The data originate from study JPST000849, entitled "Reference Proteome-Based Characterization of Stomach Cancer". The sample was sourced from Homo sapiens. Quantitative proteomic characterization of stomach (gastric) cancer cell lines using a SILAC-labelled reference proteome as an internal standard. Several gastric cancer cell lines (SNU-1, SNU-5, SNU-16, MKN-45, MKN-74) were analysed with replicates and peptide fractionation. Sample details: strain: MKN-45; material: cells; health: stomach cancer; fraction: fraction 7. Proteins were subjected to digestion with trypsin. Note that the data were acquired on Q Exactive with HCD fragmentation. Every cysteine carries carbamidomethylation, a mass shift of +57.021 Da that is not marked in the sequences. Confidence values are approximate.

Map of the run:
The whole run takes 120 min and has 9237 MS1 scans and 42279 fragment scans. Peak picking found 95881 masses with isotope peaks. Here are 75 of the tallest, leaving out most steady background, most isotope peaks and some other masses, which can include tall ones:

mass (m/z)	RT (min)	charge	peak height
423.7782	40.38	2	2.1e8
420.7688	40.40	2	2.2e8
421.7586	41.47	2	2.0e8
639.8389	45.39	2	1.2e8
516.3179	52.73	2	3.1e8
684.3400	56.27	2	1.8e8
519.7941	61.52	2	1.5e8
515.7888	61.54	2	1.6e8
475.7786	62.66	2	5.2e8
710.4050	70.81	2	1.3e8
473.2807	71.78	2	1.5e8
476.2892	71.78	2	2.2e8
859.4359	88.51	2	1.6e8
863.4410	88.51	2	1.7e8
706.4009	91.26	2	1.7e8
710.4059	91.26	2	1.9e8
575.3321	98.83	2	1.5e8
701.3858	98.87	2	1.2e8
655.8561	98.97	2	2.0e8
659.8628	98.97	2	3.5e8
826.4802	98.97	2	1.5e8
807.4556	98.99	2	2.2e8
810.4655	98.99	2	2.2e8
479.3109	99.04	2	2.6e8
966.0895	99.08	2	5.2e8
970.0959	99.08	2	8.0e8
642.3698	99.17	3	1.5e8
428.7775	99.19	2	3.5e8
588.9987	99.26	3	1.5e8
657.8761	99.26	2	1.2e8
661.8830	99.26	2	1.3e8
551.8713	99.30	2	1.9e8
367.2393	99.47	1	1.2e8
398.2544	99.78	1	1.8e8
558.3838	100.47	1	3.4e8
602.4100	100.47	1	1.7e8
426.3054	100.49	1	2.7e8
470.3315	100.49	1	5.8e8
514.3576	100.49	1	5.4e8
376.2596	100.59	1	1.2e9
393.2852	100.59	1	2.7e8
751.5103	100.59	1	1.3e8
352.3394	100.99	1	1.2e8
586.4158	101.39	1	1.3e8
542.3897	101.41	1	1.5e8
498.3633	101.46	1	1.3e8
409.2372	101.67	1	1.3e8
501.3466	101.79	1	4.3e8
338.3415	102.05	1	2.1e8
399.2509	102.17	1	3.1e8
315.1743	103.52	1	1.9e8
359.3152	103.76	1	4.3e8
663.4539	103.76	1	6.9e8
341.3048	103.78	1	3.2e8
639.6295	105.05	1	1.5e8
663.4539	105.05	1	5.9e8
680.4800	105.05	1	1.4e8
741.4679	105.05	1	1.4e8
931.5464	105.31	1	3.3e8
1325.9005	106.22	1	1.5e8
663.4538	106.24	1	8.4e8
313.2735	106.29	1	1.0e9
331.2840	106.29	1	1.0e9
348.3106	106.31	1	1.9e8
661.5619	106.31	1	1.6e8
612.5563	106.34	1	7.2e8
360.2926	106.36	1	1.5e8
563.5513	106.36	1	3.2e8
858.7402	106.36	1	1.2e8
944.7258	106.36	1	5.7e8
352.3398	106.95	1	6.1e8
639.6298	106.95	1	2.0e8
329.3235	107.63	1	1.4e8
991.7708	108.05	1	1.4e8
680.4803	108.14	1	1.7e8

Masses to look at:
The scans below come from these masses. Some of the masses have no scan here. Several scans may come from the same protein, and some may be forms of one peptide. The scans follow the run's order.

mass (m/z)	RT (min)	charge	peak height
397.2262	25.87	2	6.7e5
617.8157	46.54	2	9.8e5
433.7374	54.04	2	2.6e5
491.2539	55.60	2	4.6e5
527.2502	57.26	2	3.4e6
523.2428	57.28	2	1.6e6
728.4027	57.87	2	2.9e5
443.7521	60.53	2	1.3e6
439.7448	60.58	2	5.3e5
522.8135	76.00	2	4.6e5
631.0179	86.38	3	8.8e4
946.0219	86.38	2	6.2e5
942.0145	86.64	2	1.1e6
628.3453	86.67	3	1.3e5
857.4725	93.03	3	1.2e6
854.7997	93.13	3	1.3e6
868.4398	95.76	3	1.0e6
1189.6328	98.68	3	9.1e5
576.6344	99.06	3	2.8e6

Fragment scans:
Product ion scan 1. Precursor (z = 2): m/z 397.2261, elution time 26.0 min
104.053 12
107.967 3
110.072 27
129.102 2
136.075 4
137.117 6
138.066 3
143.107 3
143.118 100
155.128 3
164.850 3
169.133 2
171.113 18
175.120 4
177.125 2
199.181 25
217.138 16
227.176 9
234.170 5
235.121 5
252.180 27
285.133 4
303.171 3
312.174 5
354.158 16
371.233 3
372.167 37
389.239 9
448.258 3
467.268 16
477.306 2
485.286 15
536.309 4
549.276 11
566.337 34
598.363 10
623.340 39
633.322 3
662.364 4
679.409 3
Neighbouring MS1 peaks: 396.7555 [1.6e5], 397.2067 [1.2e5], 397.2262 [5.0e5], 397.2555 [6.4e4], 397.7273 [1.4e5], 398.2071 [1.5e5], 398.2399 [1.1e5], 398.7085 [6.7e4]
Candidates, best first: {"GLSFHPK[+8.0142]": "99%"}
From: Coatomer subunit alpha (COPA, P53621)
Identified fragments:
  143.118 a2
  623.340 y5
  372.167 int(SFH)
  252.180 y2
  110.072 imm H
  171.113 b2
  354.158 int(SFH-H2O)
  389.239 y3
  137.117 y1-H2O
  235.121 int(HP)
  234.170 y2-H2O
  312.174 y5++
  285.133 int(FH)
  536.309 y4
  155.128 y1
  303.171 y5-H2O++

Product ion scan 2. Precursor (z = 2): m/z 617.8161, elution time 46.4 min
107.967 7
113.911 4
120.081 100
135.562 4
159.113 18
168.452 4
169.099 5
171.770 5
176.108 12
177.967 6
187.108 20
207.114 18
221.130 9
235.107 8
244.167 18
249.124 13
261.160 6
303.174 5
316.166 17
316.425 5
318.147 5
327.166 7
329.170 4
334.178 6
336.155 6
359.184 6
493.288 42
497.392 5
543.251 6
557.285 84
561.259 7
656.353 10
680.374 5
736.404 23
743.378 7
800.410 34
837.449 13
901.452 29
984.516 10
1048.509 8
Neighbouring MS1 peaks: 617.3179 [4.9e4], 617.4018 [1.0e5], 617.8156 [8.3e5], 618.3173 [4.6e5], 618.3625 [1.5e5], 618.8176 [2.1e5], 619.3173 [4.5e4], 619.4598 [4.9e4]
Candidates, best first: {"VSFTGSVPTGM[+15.9949]K[+8.0142]": "99%"}
From: 4-trimethylaminobutyraldehyde dehydrogenase (ALDH9A1, P49189)
Identified fragments:
  120.081 imm F
  557.285 y5
  493.288 y5-CH4SO
  800.410 y8
  901.452 y9
  736.404 y8-CH4SO
  187.108 b2
  207.114 int(SF-CO)
  159.113 a2
  316.166 b3-H2O
  249.124 int(FT)
  656.353 y6
  221.130 int(FT-CO)
  1048.509 y10
  235.107 int(SF)
  743.378 y7
  561.259 b6-H2O
  359.184 y3
  336.155 int(SFT)
  334.178 b3
  169.099 b2-H2O
  318.147 int(SFT-H2O)

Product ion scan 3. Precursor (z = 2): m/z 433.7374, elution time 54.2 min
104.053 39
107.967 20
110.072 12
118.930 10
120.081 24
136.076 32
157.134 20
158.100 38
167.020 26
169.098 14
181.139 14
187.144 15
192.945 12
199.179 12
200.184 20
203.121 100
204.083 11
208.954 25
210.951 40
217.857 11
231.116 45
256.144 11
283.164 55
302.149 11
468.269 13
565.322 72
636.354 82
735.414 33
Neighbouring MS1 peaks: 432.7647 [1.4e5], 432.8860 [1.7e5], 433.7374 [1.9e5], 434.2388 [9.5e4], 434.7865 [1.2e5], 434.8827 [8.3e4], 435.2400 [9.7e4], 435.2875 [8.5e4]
Candidates, best first: {"MVAPWTR[+6.0201]": "99%"}
From: Lysosomal-associated transmembrane protein 4B (LAPTM4B, Q86VI4)
Identified fragments:
  203.121 a2
  636.354 y5
  565.322 y4
  283.164 y4++
  231.116 b2
  104.053 imm M
  735.414 y6
  181.139 y1
  169.098 int(AP)
  468.269 y3
  302.149 b3

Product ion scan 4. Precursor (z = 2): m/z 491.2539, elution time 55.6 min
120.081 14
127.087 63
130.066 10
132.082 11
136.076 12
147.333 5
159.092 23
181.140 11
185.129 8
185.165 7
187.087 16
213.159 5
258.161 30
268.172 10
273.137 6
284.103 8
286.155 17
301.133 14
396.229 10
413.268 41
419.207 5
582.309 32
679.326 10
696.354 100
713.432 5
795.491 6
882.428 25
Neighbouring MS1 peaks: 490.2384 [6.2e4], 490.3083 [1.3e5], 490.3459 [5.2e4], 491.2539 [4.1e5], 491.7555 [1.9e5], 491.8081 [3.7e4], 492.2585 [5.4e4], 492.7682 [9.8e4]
Candidates, best first: {"VWNWQSR[+6.0201]": "99%"}
From: Coatomer subunit alpha (COPA, P53621)
Identified fragments:
  696.354 y5
  582.309 y4
  258.161 a2
  882.428 y6
  159.092 imm W
  286.155 b2
  181.140 y1
  396.229 y3
  268.172 y2
  679.326 y5-NH3

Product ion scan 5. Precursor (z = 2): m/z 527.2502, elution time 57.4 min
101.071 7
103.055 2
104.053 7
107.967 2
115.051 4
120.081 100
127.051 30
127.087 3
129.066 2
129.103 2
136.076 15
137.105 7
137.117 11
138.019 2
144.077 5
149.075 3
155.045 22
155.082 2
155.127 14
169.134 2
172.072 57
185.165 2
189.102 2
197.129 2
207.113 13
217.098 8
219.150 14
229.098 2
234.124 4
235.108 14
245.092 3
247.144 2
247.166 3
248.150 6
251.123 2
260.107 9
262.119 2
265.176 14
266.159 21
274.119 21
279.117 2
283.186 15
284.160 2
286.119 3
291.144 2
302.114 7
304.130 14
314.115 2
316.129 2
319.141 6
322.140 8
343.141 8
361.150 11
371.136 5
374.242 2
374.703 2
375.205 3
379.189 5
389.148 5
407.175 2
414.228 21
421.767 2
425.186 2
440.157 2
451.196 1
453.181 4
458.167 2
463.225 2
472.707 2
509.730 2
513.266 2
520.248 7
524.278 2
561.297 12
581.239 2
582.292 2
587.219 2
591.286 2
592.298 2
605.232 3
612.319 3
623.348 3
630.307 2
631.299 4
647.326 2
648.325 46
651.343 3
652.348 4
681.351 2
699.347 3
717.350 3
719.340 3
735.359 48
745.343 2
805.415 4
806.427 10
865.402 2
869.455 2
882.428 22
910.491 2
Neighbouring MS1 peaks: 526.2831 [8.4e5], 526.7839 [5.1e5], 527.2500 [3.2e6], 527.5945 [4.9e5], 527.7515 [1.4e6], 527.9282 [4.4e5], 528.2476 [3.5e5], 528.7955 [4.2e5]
Candidates, best first: {"GNFSSFMQK[+8.0142]": "99%"}
From: Glutamine--fructose-6-phosphate aminotransferase [isomerizing] 1 (GFPT1, Q06210)
Identified fragments:
  120.081 imm F
  172.072 b2
  735.359 y6
  648.325 y5
  155.045 b2-NH3
  882.428 y7
  266.159 y2-NH3
  414.228 y3
  283.186 y2
  265.176 y2-H2O
  155.127 y1
  235.108 int(FS)
  304.130 int(FSS-H2O)
  207.113 int(FS-CO)
  561.297 y4
  137.117 y1-H2O
  260.107 int(MQ)
  322.140 int(FSS)
  217.098 int(FS-H2O)
  302.114 b3-NH3
  104.053 imm M
  101.071 imm Q
  319.141 b3
  144.077 a2
  389.148 b4-NH3
  453.181 int(SSFM)
  631.299 y5-NH3
  234.124 int(NF-CO)
  717.350 y6-H2O
  407.175 int(FMQ)
  251.123 int(FM-CO)
  291.144 a3
  279.117 int(FM)
  865.402 y7-NH3
  262.119 int(NF)

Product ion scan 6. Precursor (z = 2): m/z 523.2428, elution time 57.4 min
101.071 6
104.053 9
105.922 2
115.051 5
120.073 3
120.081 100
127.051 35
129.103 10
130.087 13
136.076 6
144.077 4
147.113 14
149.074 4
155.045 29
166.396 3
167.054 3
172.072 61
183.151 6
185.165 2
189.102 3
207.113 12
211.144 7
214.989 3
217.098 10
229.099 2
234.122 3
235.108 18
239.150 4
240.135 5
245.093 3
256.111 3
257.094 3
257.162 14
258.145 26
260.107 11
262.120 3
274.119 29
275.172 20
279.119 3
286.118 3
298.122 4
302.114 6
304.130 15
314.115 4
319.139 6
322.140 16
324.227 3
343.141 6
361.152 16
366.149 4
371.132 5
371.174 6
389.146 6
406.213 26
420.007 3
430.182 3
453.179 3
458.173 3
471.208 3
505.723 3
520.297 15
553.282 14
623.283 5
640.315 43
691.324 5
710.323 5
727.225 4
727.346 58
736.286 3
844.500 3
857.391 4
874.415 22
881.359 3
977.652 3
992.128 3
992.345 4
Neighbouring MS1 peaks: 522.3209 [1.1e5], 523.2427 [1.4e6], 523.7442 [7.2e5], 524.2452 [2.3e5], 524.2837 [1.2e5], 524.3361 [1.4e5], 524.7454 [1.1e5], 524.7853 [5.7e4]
Relative to scan 5, the neutral mass is about 8.01 Da lighter. Recurring here: scan 5's b2 and b3. Moved by the same mass: that scan's y1 to 147.113, y2 to 275.172, y3 to 406.213, y4 to 553.282, y5 to 640.315.
Candidates, best first: {"GNFSSFMQK": "99%"}
From: Glutamine--fructose-6-phosphate aminotransferase [isomerizing] 1 (GFPT1, Q06210)
Identified fragments:
  120.081 imm F
  172.072 b2
  727.346 y6
  640.315 y5
  155.045 b2-NH3
  406.213 y3
  258.145 y2-NH3
  874.415 y7
  275.172 y2
  235.108 int(FS)
  322.140 int(FSS)
  304.130 int(FSS-H2O)
  553.282 y4
  147.113 y1
  257.162 y2-H2O
  130.087 y1-NH3
  207.113 int(FS-CO)
  260.107 int(MQ)
  217.098 int(FS-H2O)
  129.103 y1-H2O
  104.053 imm M
  389.146 b4-NH3
  302.114 b3-NH3
  319.139 b3
  101.071 imm Q
  623.283 y5-NH3
  710.323 y6-NH3
  144.077 a2
  366.149 int(SFM)
  857.391 y7-NH3
  279.119 int(FM)
  234.122 int(NF-CO)
  453.179 int(SSFM)
  262.120 int(NF)
  881.359 b8-H2O

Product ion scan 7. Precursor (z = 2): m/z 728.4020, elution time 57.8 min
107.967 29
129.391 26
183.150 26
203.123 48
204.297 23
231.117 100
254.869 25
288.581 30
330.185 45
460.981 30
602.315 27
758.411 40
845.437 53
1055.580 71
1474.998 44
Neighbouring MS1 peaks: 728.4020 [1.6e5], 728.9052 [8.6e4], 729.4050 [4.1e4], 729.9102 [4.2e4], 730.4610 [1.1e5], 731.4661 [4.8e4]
Candidates, best first: {"VMVAPISGSVTTGTK[+8.0142]": "90%"}
From: Nucleosome-remodeling factor subunit BPTF (BPTF, Q12830)
Identified fragments:
  231.117 b2
  1055.580 y11
  845.437 y9
  203.123 a2
  330.185 b3
  758.411 y8

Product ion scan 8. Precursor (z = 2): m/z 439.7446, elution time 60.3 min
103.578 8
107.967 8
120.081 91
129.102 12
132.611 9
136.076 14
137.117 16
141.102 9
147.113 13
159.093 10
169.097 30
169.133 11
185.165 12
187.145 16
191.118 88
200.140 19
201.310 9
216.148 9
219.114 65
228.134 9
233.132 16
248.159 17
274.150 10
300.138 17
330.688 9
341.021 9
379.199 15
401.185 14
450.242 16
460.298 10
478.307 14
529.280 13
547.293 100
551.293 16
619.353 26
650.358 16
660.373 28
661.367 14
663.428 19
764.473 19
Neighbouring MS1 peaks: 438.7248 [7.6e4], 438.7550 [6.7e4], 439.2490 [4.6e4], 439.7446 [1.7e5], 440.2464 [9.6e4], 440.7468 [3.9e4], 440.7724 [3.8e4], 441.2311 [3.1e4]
Candidates, best first: {"AFLPAMTK": "99%"}
From: Estradiol 17-beta-dehydrogenase 11 (HSD17B11, Q8NBQ5)
Identified fragments:
  547.293 y5
  120.081 imm F
  191.118 a2
  219.114 b2
  169.097 int(PA)
  660.373 y6
  300.138 int(PAM)
  248.159 y2
  450.242 y4
  379.199 y3
  401.185 int(PAMT)
  147.113 y1
  529.280 y5-H2O
  129.102 y1-H2O
  274.150 y5++
  141.102 int(PA-CO)
  330.688 y6++

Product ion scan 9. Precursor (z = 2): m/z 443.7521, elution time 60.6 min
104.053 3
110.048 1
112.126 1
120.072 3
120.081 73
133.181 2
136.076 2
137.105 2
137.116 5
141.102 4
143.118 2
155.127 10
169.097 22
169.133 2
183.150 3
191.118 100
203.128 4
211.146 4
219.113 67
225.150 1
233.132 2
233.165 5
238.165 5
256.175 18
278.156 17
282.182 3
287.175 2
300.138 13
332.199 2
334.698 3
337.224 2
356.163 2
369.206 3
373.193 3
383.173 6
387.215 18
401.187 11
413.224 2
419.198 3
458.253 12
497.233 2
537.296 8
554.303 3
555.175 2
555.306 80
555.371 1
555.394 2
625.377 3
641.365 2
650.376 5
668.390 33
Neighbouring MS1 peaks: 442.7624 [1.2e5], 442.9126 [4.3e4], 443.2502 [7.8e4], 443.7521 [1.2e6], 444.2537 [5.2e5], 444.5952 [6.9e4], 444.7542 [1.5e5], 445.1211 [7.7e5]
Against scan 8, this peptide measures about 8.01 Da heavier. Recurring here: that scan's b2. Moved by the same mass: that scan's y1 to 155.127, y2 to 256.175, y3 to 387.215, y4 to 458.253, y5 to 555.306.
Candidates, best first: {"AFLPAMTK[+8.0142]": "99%"}
From: Estradiol 17-beta-dehydrogenase 11 (HSD17B11, Q8NBQ5)
Identified fragments:
  191.118 a2
  555.306 y5
  120.081 imm F
  219.113 b2
  668.390 y6
  169.097 int(PA)
  256.175 y2
  387.215 y3
  278.156 y5++
  300.138 int(PAM)
  458.253 y4
  401.187 int(PAMT)
  155.127 y1
  537.296 y5-H2O
  238.165 y2-H2O
  650.376 y6-H2O
  137.116 y1-H2O
  141.102 int(PA-CO)
  211.146 int(LP)
  104.053 imm M
  282.182 int(LPA)
  334.698 y6++
  183.150 int(LP-CO)
  369.206 y3-H2O
  413.224 int(LPAM)
  332.199 b3

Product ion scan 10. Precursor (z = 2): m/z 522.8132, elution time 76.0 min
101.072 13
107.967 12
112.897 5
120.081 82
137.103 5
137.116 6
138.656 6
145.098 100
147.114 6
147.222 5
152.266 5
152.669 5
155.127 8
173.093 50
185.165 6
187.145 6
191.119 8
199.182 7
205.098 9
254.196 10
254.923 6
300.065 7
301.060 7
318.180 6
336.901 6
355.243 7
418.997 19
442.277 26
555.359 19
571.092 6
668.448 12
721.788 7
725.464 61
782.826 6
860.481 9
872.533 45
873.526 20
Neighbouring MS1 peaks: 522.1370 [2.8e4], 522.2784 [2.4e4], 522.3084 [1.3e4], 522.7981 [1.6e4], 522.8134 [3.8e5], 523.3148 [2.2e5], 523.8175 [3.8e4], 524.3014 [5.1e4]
Candidates, best first: {"TAFGIISTVK[+8.0142]": "99%"}
From: Isoform 2 of Ribonuclease P protein subunit p30 (RPP30, P78346-2) (or a close relative)
Identified fragments:
  145.098 a2
  120.081 imm F
  725.464 y7
  173.093 b2
  872.533 y8
  442.277 y4
  555.359 y5
  668.448 y6
  254.196 y2
  205.098 int(FG)
  155.127 y1
  355.243 y3
  318.180 int(FGI)
  137.116 y1-H2O

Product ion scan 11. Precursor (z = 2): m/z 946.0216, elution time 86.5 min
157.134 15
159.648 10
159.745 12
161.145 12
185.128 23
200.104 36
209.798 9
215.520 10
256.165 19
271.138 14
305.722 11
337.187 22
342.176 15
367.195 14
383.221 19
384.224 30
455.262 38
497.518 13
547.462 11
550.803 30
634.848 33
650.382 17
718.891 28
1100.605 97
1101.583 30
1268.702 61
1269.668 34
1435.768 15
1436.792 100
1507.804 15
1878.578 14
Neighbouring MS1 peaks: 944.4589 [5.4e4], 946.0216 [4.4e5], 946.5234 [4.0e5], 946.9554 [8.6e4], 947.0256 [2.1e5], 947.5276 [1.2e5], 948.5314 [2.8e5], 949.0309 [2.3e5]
Candidates, best first: {"ALAQAPAPAPGPAQGPLPMK[+8.0142]": "90%"}
From: Specifically androgen-regulated gene protein (SARG, Q9BW04)
Identified fragments:
  1436.792 y15
  1100.605 y11
  1268.702 y13
  455.262 b5
  200.104 int(AQ)
  634.848 y13++
  550.803 y11++
  384.224 b4
  718.891 y15++
  185.128 b2
  337.187 int(APAP)
  256.165 b3
  383.221 y3
  650.382 y6
  1507.804 y16
  157.134 a2
  367.195 b4-NH3
  271.138 int(AQA)

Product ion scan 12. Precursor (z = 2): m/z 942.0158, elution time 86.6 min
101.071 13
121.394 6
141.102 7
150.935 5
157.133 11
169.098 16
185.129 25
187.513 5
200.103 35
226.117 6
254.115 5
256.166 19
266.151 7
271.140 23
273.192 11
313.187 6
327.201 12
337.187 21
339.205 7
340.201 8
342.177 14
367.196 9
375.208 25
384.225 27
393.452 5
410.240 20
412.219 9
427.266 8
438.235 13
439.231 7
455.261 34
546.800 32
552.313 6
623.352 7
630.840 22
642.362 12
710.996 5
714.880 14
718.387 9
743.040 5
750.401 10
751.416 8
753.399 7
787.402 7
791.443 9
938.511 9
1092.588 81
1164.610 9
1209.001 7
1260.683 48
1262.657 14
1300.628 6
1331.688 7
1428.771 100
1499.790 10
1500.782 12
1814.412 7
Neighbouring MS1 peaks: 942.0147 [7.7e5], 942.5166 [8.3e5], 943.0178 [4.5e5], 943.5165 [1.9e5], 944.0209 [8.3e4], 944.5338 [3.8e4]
Against scan 11, the neutral mass is about 8.01 Da lighter. The peaks in common include that scan's b2, b3, b4 and b5. Shifted by that mass, divided by the ion's charge: scan 11's y3 to 375.208, y6 to 642.362, y11 to 1092.588, y11++ to 546.800, y13 to 1260.683.
Candidates, best first: {"ALAQAPAPAPGPAQGPLPMK": "99%"}
From: Specifically androgen-regulated gene protein (SARG, Q9BW04)
Identified fragments:
  1428.771 y15
  1092.588 y11
  1260.683 y13
  200.103 int(AQ)
  455.261 b5
  546.800 y11++
  384.225 b4
  185.129 b2
  375.208 y3
  271.140 int(AQA)
  630.840 y13++
  337.187 int(APAP)
  256.166 b3
  169.098 int(AP)
  714.880 y15++
  101.071 imm Q
  438.235 b5-NH3
  642.362 y6
  1500.782 y16 isotope
  157.133 a2
  750.401 y16++
  1499.790 y16
  791.443 b9
  367.196 b4-NH3
  938.511 y9
  427.266 a5
  623.352 b7
  266.151 int(PAP)
  141.102 int(AP-CO)
  753.399 y7-NH3
  313.187 int(LAQ)
  226.117 int(APG)
  552.313 b6

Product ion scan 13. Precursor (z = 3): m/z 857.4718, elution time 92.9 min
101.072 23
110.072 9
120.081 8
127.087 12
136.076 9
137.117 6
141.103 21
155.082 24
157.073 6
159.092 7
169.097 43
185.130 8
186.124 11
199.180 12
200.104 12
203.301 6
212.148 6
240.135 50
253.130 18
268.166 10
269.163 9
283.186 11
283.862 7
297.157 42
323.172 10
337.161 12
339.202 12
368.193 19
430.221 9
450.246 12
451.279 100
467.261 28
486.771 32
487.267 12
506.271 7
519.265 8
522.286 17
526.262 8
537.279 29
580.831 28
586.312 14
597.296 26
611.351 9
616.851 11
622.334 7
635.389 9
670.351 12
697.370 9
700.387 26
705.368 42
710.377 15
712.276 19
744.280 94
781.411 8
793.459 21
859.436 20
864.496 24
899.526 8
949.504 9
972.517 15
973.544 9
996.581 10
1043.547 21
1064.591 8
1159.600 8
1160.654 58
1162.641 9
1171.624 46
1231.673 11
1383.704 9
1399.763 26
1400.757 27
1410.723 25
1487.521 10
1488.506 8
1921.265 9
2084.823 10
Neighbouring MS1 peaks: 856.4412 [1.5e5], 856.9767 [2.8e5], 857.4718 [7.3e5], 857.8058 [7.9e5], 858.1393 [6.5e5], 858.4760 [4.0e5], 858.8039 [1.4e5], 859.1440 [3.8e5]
Candidates, best first: {"AQHLSPAPGLAQPAAPAQASAAIPAAGK[+8.0142]": "99%"}
From: Specifically androgen-regulated gene protein (SARG, Q9BW04)
Identified fragments:
  451.279 y5
  1160.654 y13
  240.135 int(PAA)
  1171.624 b12
  169.097 int(PA)
  705.368 b7
  297.157 int(AQP)
  486.771 b10++
  537.279 b5
  580.831 y13++
  467.261 int(PGLAQ)
  1400.757 y16 isotope
  700.387 y16++
  1399.763 y16
  1410.723 b15
  864.496 y10
  155.082 int(PG)
  101.072 imm Q
  1043.547 b11
  793.459 y9
  141.103 int(PA-CO)
  859.436 b9
  368.193 int(AQPA)
  522.286 b11++
  972.517 b10
  586.312 b12++
  450.246 b4
  200.104 b2
  670.351 b14++
  127.087 int(PG-CO)
  337.161 b3
  339.202 int(APGL)
  1231.673 y14
  283.186 y3
  323.172 int(PAPG)
  268.166 int(PGL)
  635.389 y7
  110.072 imm H
  430.221 b9++
  697.370 b15-NH3++
  185.130 int(LA)
  519.265 b5-H2O
  526.262 int(PAQASA)
  781.411 b17-NH3++
  137.117 y1-H2O
  212.148 y2

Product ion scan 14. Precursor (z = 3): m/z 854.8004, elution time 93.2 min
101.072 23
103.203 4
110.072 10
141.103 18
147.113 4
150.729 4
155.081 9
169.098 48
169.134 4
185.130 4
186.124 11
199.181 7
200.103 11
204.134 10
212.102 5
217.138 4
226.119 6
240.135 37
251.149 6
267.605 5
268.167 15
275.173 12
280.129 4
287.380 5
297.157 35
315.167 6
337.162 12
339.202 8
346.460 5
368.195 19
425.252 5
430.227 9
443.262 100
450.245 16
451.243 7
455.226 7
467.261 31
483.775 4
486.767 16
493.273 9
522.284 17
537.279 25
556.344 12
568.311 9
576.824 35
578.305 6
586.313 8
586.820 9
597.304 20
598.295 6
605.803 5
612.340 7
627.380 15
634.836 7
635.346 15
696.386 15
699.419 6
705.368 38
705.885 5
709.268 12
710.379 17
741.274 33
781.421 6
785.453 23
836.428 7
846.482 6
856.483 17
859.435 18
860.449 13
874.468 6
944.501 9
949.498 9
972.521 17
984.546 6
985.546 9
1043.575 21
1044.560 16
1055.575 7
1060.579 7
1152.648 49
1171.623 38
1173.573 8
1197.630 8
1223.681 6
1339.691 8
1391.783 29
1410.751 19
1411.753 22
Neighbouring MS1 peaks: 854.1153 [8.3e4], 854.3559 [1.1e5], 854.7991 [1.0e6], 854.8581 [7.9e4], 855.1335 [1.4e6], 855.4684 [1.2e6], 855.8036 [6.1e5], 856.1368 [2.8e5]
Relative to scan 13, the neutral mass is about 8.01 Da lighter. Shared peaks include that scan's b9, b9++, b10, b10++, b11++, b12, b12++ and b15. Shifted by that mass: scan 13's y2 to 204.134, y3 to 275.173, y5 to 443.262, y7 to 627.380, y9 to 785.453.
Candidates, best first: {"AQHLSPAPGLAQPAAPAQASAAIPAAGK": "99%"}
From: Specifically androgen-regulated gene protein (SARG, Q9BW04)
Identified fragments:
  443.262 y5
  1152.648 y13
  169.098 int(PA)
  705.368 b7
  1171.623 b12
  240.135 int(PAA)
  576.824 y13++
  297.157 int(AQP)
  467.261 int(PGLAQ)
  1391.783 y16
  537.279 b5
  785.453 y9
  101.072 imm Q
  1411.753 b15 isotope
  1043.575 b11
  1410.751 b15
  368.195 int(AQPA)
  141.103 int(PA-CO)
  859.435 b9
  972.521 b10
  856.483 y10
  522.284 b11++
  450.245 b4
  486.767 b10++
  627.380 y7
  696.386 y16++
  268.167 int(PGL)
  337.162 b3
  275.173 y3
  556.344 y6
  200.103 b2
  186.124 y2-H2O
  204.134 y2
  110.072 imm H
  155.081 int(PG)
  568.311 y13-NH3++
  430.227 b9++
  586.820 b12++ isotope
  586.313 b12++
  1339.691 b14
  339.202 int(APGL)
  1055.575 y12
  612.340 y14++
  455.226 int(PAQAS)
  634.836 b13++
  1060.579 b23++
  984.546 y11
  226.119 int(QP)
  1223.681 y14
  781.421 b17-NH3++
  251.149 int(HL)
  705.885 b15++
  483.775 y11-H2O++
  147.113 y1
  185.130 int(LA)

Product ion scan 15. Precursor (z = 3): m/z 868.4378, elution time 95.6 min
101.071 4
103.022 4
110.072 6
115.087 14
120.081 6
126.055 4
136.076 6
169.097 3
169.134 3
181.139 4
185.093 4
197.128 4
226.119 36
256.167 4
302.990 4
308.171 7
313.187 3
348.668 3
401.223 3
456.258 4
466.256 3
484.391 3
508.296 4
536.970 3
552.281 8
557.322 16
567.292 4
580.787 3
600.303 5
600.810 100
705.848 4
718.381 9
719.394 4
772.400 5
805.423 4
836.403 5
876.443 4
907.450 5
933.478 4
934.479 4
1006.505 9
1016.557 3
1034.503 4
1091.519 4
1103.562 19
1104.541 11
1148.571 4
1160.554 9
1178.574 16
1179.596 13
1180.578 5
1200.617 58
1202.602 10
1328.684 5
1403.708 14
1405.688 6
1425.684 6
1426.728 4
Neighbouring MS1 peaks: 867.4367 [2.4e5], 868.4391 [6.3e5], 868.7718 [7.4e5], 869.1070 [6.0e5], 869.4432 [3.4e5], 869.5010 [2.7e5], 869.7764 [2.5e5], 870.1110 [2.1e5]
Candidates, best first: {"LGHPEALSAGTGSPQPPSFTYAQQR[+6.0201]": "99%"}
From: Zyxin (ZYX, Q15942)
Identified fragments:
  600.810 y10++
  1200.617 y10
  226.119 int(PQ)
  1103.562 y9
  1178.574 b13
  1403.708 b15
  1160.554 b13-H2O
  1006.505 y8
  718.381 b7
  552.281 y9++
  308.171 b3
  136.076 imm Y
  120.081 imm F
  110.072 imm H
  772.400 y6
  907.450 b19-H2O++
  1328.684 y11
  805.423 b8
  1148.571 y22++
  181.139 y1
  934.479 b10 isotope
  185.093 int(SP)
  101.071 imm Q
  933.478 b10
  876.443 b9
  508.296 y4
  1091.519 y21-NH3++
  580.787 b13-H2O++

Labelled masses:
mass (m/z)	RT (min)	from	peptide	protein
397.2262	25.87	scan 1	GLSFHPK[+8.0142]	COPA
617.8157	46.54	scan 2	VSFTGSVPTGM[+15.9949]K[+8.0142]	ALDH9A1
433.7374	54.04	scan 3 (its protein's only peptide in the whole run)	MVAPWTR[+6.0201]	LAPTM4B (rests on one peptide)
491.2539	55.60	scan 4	VWNWQSR[+6.0201]	COPA
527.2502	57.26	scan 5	GNFSSFMQK[+8.0142]	GFPT1
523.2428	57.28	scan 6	GNFSSFMQK	GFPT1
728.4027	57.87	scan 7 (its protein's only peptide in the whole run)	VMVAPISGSVTTGTK[+8.0142]	BPTF (rests on one peptide)
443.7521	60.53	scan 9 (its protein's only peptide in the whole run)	AFLPAMTK[+8.0142]	HSD17B11 (rests on one peptide)
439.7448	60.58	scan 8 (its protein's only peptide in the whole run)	AFLPAMTK	HSD17B11 (rests on one peptide)
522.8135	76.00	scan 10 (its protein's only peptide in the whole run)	TAFGIISTVK[+8.0142]	RPP30 (or a close relative) (rests on one peptide)
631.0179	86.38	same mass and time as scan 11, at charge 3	ALAQAPAPAPGPAQGPLPMK[+8.0142]	SARG
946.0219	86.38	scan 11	ALAQAPAPAPGPAQGPLPMK[+8.0142]	SARG
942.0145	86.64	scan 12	ALAQAPAPAPGPAQGPLPMK	SARG
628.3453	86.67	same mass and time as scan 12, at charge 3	ALAQAPAPAPGPAQGPLPMK	SARG
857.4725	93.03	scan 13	AQHLSPAPGLAQPAAPAQASAAIPAAGK[+8.0142]	SARG
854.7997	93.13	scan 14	AQHLSPAPGLAQPAAPAQASAAIPAAGK	SARG
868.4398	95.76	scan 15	LGHPEALSAGTGSPQPPSFTYAQQR[+6.0201]	ZYX
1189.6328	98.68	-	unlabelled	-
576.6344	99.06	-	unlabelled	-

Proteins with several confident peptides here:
- Scans 1 and 4: 2 peptides of Coatomer subunit alpha (COPA, P53621). These scans cover residues 14-20 and 119-125 of its 1224 residues.
- Scans 11, 12, 13 and 14: 2 peptides of Specifically androgen-regulated gene protein (SARG, Q9BW04). These scans cover residues 381-428 of its 601 residues.